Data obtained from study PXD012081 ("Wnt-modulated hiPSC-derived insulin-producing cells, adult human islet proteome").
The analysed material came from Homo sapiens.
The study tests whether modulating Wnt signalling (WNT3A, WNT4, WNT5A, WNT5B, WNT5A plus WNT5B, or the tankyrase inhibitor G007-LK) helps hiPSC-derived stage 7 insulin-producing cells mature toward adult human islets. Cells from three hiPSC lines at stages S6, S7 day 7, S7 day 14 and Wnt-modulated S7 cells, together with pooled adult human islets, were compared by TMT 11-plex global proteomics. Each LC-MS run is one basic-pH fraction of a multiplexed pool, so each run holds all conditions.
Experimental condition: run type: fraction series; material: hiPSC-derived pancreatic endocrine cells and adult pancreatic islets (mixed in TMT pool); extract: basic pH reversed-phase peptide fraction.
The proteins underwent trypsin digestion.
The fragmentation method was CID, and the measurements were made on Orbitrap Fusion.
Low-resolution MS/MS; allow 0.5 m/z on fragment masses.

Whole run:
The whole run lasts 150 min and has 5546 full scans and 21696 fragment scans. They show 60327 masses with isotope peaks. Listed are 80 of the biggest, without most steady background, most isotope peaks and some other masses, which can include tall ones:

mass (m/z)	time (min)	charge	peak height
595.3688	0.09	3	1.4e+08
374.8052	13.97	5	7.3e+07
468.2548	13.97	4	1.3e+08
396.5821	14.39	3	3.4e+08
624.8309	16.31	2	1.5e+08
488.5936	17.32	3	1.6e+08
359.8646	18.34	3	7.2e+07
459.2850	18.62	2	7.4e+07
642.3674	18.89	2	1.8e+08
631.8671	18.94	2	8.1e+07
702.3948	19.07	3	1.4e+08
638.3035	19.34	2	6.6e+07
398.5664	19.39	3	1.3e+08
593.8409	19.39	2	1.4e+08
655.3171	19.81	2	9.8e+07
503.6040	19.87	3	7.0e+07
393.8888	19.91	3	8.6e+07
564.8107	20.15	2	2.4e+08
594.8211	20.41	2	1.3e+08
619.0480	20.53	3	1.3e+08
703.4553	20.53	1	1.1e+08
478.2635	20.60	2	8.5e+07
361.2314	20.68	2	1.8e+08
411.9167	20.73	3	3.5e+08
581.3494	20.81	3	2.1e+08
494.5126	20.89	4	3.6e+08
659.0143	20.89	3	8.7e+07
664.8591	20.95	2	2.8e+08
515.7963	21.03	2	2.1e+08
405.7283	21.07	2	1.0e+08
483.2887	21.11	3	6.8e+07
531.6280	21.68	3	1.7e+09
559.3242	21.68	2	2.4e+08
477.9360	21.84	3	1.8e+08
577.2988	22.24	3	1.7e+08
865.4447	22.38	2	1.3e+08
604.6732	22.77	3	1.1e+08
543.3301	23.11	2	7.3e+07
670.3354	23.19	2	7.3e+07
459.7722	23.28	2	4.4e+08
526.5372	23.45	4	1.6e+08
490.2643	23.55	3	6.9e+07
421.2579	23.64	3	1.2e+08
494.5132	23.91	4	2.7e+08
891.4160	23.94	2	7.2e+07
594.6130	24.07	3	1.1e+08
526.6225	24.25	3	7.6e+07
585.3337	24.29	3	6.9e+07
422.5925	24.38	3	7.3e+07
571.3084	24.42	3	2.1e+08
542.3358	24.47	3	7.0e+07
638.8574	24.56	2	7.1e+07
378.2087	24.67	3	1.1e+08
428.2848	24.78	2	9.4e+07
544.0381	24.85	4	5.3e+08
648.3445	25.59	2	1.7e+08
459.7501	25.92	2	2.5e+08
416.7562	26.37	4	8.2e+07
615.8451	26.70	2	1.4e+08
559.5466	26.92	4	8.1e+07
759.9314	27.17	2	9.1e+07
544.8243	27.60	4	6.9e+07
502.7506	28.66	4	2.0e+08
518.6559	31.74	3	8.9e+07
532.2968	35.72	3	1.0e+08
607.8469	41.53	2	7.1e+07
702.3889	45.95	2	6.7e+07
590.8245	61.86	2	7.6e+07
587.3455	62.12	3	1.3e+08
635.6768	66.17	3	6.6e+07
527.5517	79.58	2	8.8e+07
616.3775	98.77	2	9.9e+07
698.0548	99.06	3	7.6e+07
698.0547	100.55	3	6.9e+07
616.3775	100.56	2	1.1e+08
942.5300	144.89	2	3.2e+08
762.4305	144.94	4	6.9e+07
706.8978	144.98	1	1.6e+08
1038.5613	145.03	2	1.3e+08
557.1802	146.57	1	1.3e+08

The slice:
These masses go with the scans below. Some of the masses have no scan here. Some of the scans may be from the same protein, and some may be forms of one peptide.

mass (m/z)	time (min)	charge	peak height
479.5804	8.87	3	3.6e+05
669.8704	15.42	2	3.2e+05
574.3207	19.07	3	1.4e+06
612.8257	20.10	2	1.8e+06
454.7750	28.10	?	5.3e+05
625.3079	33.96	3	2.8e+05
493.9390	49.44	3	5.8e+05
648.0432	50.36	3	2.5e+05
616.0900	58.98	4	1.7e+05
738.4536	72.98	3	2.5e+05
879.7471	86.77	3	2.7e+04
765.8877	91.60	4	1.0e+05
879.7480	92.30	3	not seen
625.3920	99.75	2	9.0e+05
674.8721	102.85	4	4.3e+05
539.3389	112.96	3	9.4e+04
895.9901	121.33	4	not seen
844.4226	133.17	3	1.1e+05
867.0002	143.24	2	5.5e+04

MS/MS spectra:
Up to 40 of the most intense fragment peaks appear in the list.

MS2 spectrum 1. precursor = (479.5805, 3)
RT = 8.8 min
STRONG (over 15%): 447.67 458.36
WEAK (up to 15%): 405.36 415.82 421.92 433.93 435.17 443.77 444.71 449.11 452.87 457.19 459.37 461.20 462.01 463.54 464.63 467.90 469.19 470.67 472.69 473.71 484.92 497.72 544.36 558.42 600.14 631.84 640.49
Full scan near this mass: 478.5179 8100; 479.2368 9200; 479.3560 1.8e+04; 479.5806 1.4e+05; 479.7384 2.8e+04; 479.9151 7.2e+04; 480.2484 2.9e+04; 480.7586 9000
Ion assignments: y3 +FM(ox)R = 469.19; b7 2+ = 484.92
Peptide call: (tmt)-QRPQGGDFM(ox)R (confidence 0.90)
Protein: NPC intracellular cholesterol transporter 1 (NPC1, O15118)

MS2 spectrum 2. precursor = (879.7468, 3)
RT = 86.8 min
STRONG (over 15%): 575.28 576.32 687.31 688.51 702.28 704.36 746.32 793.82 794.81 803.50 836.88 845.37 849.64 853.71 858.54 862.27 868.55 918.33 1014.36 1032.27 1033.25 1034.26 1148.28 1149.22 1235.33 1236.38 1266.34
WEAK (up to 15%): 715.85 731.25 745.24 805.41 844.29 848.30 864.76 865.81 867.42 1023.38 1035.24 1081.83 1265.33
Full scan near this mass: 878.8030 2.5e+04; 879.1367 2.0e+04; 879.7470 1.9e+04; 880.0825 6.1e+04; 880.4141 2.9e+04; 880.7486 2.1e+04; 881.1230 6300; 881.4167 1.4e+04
Ion assignments: y5 = 575.28; y7 +ID = 803.50; b4 = 704.36; b9 = 1265.33; b10 2+ +H = 702.28; b11 2+ +S = 745.24; b13 2+ +N(deam)T = 853.71; b16 2+ +EID = 1032.27; b17 2+ +V = 1081.83; b12-H2O 2+ = 793.82; b13-H2O 2+ = 844.29; b4-NH3 or y12 2+ = 687.31; y16 2+ or b14 2+ = 918.33
Peptide call: (tmt)-NSC(cam)IVC(cam)NMGHSN(deam)TEIDVTSLR (confidence 0.90)
Protein: S-adenosylhomocysteine hydrolase-like protein 1 (AHCYL1, O43865)

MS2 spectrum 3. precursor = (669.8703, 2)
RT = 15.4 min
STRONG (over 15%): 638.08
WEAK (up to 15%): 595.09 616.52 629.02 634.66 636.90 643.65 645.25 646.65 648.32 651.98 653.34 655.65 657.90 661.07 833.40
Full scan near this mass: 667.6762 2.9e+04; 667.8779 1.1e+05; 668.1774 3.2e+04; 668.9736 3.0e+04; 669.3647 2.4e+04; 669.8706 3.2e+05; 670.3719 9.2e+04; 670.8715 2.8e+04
Ion assignments: precursor-H2O 2+ = 661.07
Peptide call: (tmt)-M(ox)EEQVTK(tmt) (confidence 0.60)
Protein: Biogenesis of lysosome-related organelles complex 1 subunit 4 (BLOC1S4, Q9NUP1), if the peptide is right

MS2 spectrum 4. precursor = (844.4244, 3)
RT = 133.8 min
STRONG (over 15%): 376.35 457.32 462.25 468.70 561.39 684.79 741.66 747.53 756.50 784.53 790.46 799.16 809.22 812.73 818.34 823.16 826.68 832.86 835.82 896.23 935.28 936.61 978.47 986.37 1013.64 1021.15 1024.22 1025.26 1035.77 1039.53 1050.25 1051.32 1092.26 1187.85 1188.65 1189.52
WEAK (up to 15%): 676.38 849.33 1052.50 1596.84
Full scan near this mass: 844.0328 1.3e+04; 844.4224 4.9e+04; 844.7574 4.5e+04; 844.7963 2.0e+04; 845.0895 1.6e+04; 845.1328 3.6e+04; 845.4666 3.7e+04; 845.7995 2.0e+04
Ion assignments: y4 = 462.25; y5 +V = 561.39; y8 +PNY = 935.28; y9 +D = 1050.25; y15 2+ = 818.34; b2 +(tmt)-LN = 457.32; b6 = 896.23; b7 +Q = 1024.22; b11 2+ = 684.79; b12 2+ +L = 741.66; b13 2+ +D = 799.16; b16 2+ +PNY = 986.37; b17 2+ +V = 1035.77; b18 2+ +L = 1092.26; y15-H2O 2+ = 809.22; y9 iso1 = 1051.32
Peptide call: (tmt)-LNPDNLQGGDDLDPNYVLSSR (confidence 0.90)
Protein: Creatine kinase B-type (CKB, P12277)

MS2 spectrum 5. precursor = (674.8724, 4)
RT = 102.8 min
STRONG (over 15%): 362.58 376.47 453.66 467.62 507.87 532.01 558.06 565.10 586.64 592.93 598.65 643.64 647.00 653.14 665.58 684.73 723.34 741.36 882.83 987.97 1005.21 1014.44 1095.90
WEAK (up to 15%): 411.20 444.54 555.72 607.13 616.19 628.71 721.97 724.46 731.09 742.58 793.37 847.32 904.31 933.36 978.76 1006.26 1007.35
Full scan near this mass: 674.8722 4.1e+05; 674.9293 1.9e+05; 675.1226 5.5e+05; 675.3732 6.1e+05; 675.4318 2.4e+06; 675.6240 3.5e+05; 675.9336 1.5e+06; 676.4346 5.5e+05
Ion assignments: y1 +K(tmt) = 376.47; y4 +AYM = 741.36; y5 +Y = 904.31; y9 2+ = 665.58; y13 2+ = 882.83; y15 2+ +PL = 987.97; b4 = 723.34; b6 +PL = 933.36; b6 2+ = 467.62; b9 2+ +PTV = 616.19; b10 2+ +H = 684.73; b14 3+ = 598.65; b16 2+ +YA = 1014.44; b17 2+ +Y = 1095.90; b15 2+ or y15-H2O 2+ = 978.76; b16-H2O 2+ or y6 = 1005.21; b4 iso1 = 724.46
Peptide call: (tmt)-QLDHPLPTVHPQVTYAYMK(tmt) (confidence 0.99)
Protein: Serine/threonine-protein kinase mTOR (MTOR, P42345)

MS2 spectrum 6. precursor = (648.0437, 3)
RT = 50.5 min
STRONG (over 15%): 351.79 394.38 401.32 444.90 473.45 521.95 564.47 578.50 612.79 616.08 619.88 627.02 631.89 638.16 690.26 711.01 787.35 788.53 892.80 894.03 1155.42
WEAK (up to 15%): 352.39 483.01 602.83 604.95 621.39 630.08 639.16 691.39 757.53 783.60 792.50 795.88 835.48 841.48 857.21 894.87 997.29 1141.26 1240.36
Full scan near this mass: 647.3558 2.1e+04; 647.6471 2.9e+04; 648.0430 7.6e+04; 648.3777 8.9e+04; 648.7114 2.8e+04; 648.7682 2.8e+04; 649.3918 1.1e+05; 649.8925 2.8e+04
Ion assignments: y4 = 521.95; y6 +PA = 690.26; y7 +P = 787.35; y7 2+ = 394.38; y9 +PL = 997.29; y11 +SG = 1141.26; y12 +V = 1240.36; b2 2+ +(tmt)-K(tmt)D = 351.79; b3 2+ +V = 401.32; b4 2+ +S = 444.90; b5 2+ +G = 473.45; b7 +PL = 1155.42; b7 2+ = 578.50; b8 2+ +P = 627.02; b10 2+ +PA = 711.01; b11 2+ +Y = 792.50; y6 iso1 = 691.39; y7 iso1 = 788.53
Peptide call: (tmt)-K(tmt)DVSGPLPPAYSPR (confidence 0.99)
Protein: Valine--tRNA ligase, mitochondrial (VARS2, Q5ST30)

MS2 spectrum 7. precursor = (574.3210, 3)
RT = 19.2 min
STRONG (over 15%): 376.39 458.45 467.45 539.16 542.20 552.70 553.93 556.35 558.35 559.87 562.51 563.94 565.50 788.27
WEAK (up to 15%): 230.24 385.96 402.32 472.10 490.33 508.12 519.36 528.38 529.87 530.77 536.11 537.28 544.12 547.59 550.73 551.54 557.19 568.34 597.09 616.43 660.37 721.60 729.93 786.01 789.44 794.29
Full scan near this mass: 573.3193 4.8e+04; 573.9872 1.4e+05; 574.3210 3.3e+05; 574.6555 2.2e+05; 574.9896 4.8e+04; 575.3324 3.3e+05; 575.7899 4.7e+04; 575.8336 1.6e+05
Ion assignments: y1 +K(tmt) = 376.39; y2 +N = 490.33; y7 2+ = 467.45; b2 +(tmt)-EV = 458.45; b10 2+ = 616.43; b8-H2O 2+ = 528.38; b9-H2O 2+ = 563.94; a3 = 558.35; y9 2+ or b3-H2O = 568.34
Peptide call: (tmt)-EVQTTPSTASNK(tmt) (confidence 0.90)
Protein: Lysophosphatidylcholine acyltransferase 2 (LPCAT2, Q7L5N7)

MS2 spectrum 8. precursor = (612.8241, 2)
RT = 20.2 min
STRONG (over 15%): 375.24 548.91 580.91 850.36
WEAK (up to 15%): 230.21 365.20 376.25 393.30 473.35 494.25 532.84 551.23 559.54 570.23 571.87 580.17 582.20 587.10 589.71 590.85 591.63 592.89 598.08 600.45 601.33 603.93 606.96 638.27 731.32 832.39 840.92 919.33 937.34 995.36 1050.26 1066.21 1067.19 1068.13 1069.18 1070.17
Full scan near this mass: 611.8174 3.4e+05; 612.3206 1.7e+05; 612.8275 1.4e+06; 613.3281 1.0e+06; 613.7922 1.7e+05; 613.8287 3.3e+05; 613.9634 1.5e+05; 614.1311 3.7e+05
Ion assignments: y3 +SLR = 375.24; y7 = 731.32; y8 +T = 832.39; b1 +(tmt)-Y = 393.30; b2 +T = 494.25; b3 +G = 551.23; b4 +S = 638.27; b6 +PD = 850.36; b7 +S = 937.34; y5-NH3 = 570.23; b7-H2O = 919.33; a1 = 365.20; precursor-H2O 2+ = 603.93; y3 iso1 = 376.25
Peptide call: (tmt)-YTGSPDSLR (confidence 0.99)
Protein: Plexin-A2 (PLXNA2, O75051) (or a close relative)

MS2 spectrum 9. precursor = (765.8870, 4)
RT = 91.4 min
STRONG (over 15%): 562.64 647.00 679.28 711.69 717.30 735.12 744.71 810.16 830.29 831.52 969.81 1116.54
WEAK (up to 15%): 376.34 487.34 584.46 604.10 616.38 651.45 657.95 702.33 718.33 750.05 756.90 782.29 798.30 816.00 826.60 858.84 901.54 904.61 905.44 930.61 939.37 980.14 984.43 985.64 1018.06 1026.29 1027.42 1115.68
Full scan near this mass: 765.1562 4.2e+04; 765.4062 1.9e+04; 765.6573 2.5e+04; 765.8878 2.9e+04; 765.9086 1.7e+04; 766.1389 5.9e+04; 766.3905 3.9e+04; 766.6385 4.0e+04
Ion assignments: y4 = 487.34; y5 +E = 616.38; y6 +T = 717.30; y7 +I = 830.29; y9 +PV = 1026.29; y10 2+ +P = 562.64; y13 2+ +VM(ox)E = 750.05; y17 2+ = 980.14; y21 3+ = 826.60; b3 +(tmt)-IQI = 584.46; b6 +PEE = 939.37; b14 2+ = 969.81; b14 3+ = 647.00; b15 2+ +P = 1018.06; b15 3+ = 679.28; b16 3+ +P = 711.69; b17 2+ +V = 1116.54; b17 3+ = 744.71; b19 3+ +IT = 816.00; b22 3+ +EQS = 930.61; b18 3+ or b11 2+ = 782.29; y6 iso1 = 718.33; y9 iso1 = 1027.42
Peptide call: (tmt)-IQIPEEYEGHHVM(ox)EPPVITEQSPR (confidence 0.98)
Protein: Neural cell adhesion molecule L1 (L1CAM, P32004)

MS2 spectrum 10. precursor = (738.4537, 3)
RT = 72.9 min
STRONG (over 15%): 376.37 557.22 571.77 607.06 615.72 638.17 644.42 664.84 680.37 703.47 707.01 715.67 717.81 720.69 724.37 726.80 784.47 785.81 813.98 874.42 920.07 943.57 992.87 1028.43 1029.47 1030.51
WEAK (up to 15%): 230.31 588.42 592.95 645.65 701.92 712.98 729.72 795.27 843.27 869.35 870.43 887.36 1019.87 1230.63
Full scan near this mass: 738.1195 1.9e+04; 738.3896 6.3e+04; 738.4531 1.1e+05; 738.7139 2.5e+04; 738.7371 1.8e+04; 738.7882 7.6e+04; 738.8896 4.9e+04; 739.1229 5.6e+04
Ion assignments: y1 +K(tmt) = 376.37; y3 +LV = 588.42; y5 +PV = 784.47; y6 2+ +K(tmt) = 571.77; y8 2+ +GE = 664.84; y10 2+ +NQ = 785.81; y11 2+ +D = 843.27; b4 = 644.42; b9 2+ = 715.67; b12 2+ +PVL = 870.43
Peptide call: (tmt)-VTVDNQGEK(tmt)PVLVK(tmt) (confidence 0.99)
Protein: Pogo transposable element with KRAB domain (POGK, Q9P215)

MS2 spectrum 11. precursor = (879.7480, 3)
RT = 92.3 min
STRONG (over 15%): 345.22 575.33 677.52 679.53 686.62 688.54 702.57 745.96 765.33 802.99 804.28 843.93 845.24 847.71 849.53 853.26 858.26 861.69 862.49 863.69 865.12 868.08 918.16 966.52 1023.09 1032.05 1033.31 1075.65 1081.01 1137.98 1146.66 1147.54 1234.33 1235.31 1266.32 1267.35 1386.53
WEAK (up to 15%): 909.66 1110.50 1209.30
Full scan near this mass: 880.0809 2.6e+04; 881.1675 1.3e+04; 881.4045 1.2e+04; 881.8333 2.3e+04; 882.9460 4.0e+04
Same precursor as scan 2, but 5 min later. A modification may sit on another residue here, which would move the fragments between the two sites. The peaks in common include scan 2's b10 2+, b13 2+, b16 2+ and y5.
Ion assignments: y5 = 575.33; y9 = 1033.31; y10 +N = 1147.54; y11 +S = 1234.33; y12 2+ +H = 686.62; y20 3+ = 765.33; b1 +(tmt)-N(deam) = 345.22; b5 = 804.28; b8 +C(cam)NM = 1209.30; b9 +G = 1266.32; b10 2+ +H = 702.57; b11 2+ +S = 745.96; b12 2+ +N = 802.99; b13 2+ +T = 853.26; b14 2+ +E = 918.16; b16 2+ +ID = 1032.05; y20-H2O 2+ = 1137.98; b16-H2O 2+ or y18 2+ = 1023.09; y11 iso1 = 1235.31; b9 iso1 = 1267.35
Peptide call: (tmt)-N(deam)SC(cam)IVC(cam)NMGHSNTEIDVTSLR (confidence 0.98)
Protein: S-adenosylhomocysteine hydrolase-like protein 1 (AHCYL1, O43865)

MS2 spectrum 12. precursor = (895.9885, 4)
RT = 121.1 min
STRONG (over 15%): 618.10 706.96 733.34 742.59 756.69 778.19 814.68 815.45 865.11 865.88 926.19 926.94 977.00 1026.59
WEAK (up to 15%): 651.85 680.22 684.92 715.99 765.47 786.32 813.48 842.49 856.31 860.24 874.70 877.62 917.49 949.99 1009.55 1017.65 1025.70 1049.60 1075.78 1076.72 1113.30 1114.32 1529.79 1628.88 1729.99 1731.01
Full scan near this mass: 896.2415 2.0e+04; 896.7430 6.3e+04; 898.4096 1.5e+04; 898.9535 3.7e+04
Ion assignments: y5 = 786.32; y9 2+ = 742.59; y10 2+ +A = 778.19; y13 2+ +PEA = 926.94; y14 2+ +T = 977.00; y14 3+ = 651.85; y15 2+ +V = 1026.59; b5 = 733.34; b7 +PS = 917.49; b9 +PV = 1113.30; b12 2+ +SET = 715.99; b13 +V = 1529.79; b13 2+ = 765.47; b14 +V = 1628.88; b14 2+ = 814.68; b15 +T = 1729.99; b15 2+ = 865.88; b19 2+ = 1049.60; y15-H2O 2+ = 1017.65; b9 iso1 = 1114.32; b15 iso1 = 1731.01
Peptide call: (tmt)-YGPGEPSPVSETVVTPEAAPEK(tmt)NPVDVK(tmt) (confidence 0.90)
Protein: Neural cell adhesion molecule L1 (L1CAM, P32004)

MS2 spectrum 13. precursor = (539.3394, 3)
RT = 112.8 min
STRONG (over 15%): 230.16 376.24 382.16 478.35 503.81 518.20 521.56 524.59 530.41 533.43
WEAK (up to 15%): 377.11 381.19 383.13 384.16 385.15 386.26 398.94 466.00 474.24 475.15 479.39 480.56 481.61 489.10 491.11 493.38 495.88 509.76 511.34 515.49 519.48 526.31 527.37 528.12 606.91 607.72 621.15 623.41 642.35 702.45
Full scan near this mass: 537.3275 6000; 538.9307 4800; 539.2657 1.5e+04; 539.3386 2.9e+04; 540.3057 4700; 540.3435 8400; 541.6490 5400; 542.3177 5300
Ion assignments: -
Peptide call: unidentified

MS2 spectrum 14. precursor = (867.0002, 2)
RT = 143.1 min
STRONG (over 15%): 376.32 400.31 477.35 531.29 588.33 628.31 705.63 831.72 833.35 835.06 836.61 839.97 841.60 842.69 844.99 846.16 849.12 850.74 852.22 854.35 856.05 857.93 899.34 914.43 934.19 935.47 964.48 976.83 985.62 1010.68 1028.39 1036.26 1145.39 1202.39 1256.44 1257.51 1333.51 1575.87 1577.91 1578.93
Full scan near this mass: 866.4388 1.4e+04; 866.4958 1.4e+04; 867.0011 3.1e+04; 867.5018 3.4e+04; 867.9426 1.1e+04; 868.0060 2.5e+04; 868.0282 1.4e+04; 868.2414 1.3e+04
Ion assignments: y1 +K(tmt) = 376.32; y2 +T = 477.35; y6 = 935.47; y8 +PL = 1145.39; y9 +G = 1202.39; y10 +M = 1333.51; b2 +(tmt)-GL = 400.31; b3 +M = 531.29; b4 +G = 588.33; b7 +PLT = 899.34; b8 +E = 1028.39; b10 +LD = 1256.44; precursor-H2O 2+ = 857.93; b10 iso1 = 1257.51
Peptide call: (tmt)-GLMGPLTELDTK(tmt) (confidence 0.99)
Protein: Transcriptional adapter 3 (TADA3, O75528)

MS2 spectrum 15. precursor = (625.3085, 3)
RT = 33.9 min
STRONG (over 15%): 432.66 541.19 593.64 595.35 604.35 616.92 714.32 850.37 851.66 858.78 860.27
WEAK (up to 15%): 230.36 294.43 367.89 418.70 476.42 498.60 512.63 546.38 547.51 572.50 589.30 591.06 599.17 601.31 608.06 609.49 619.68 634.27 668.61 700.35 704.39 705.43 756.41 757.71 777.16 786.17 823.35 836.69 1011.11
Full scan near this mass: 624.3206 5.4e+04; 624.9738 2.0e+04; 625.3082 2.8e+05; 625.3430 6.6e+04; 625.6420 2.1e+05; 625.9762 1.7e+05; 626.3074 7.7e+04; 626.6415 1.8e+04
Ion assignments: y5 = 608.06; b1 2+ +(tmt)-K(tmt) = 294.43; b2 2+ +F = 367.89; b3 2+ +E = 432.66; b4 2+ +C(cam) = 512.63; b5 2+ +G = 541.19; b6 2+ +W = 634.27; b7 2+ +C(cam) = 714.32; b8 2+ +S = 757.71; b9 2+ +G = 786.17; b10 2+ +E = 850.37
Peptide call: (tmt)-K(tmt)FEC(cam)GWC(cam)SGER (confidence 0.99)
Protein: Plexin-A2 (PLXNA2, O75051)

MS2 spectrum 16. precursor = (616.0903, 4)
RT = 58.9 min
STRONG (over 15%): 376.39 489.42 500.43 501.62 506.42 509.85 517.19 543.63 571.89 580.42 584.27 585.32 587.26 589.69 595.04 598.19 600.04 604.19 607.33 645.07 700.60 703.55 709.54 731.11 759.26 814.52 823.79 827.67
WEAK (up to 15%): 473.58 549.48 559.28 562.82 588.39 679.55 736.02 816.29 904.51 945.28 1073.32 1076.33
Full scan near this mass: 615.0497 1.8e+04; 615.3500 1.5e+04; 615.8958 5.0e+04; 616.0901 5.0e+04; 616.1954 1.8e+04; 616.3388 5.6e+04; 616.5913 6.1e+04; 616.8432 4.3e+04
Ion assignments: y4 = 517.19; y12 2+ = 709.54; y13 2+ +V = 759.26; y14 2+ +E = 823.79; y19 2+ = 1073.32; b3 +(tmt)-SAI = 501.62; b5 +SD = 703.55; b13 2+ = 827.67; b15 2+ or y8-NH3 = 904.51
Peptide call: (tmt)-SAISDIEVENRPLPGHTQLR (confidence 0.99)
Protein: Valine--tRNA ligase, mitochondrial (VARS2, Q5ST30)

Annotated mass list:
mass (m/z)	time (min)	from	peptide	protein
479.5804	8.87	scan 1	(tmt)-QRPQGGDFM(ox)R	NPC1
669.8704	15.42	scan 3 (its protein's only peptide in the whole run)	(tmt)-M(ox)EEQVTK(tmt) (uncertain)	BLOC1S4, if the peptide is right (rests on one peptide)
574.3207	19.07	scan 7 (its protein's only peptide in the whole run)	(tmt)-EVQTTPSTASNK(tmt)	LPCAT2 (rests on one peptide)
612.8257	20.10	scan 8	(tmt)-YTGSPDSLR	PLXNA2 (or a close relative)
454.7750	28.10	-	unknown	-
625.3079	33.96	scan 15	(tmt)-K(tmt)FEC(cam)GWC(cam)SGER	PLXNA2
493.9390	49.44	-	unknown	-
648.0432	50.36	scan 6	(tmt)-K(tmt)DVSGPLPPAYSPR	VARS2
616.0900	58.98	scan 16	(tmt)-SAISDIEVENRPLPGHTQLR	VARS2
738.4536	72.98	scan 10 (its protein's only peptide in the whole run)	(tmt)-VTVDNQGEK(tmt)PVLVK(tmt)	POGK (rests on one peptide)
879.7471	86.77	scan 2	(tmt)-NSC(cam)IVC(cam)NMGHSN(deam)TEIDVTSLR	AHCYL1
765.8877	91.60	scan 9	(tmt)-IQIPEEYEGHHVM(ox)EPPVITEQSPR	L1CAM
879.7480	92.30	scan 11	(tmt)-N(deam)SC(cam)IVC(cam)NMGHSNTEIDVTSLR	AHCYL1
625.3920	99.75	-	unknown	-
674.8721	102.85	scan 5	(tmt)-QLDHPLPTVHPQVTYAYMK(tmt)	MTOR
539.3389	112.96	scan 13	unknown	-
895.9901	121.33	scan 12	(tmt)-YGPGEPSPVSETVVTPEAAPEK(tmt)NPVDVK(tmt)	L1CAM
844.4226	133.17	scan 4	(tmt)-LNPDNLQGGDDLDPNYVLSSR	CKB
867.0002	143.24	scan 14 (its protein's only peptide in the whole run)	(tmt)-GLMGPLTELDTK(tmt)	TADA3 (rests on one peptide)

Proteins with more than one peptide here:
- Scans 6 and 16: 2 peptides of Valine--tRNA ligase, mitochondrial (VARS2, Q5ST30). These scans cover residues 94-107 and 285-304 of its 1063 residues.
- Scans 8 and 15: 2 peptides of Plexin-A2 (PLXNA2, O75051). These scans cover residues 820-830 and 1627-1635 of its 1894 residues. 1 of the peptides could also come from a close relative.
- Scans 9 and 12: 2 peptides of Neural cell adhesion molecule L1 (L1CAM, P32004). These scans cover residues 20-43 and 695-722 of its 1257 residues.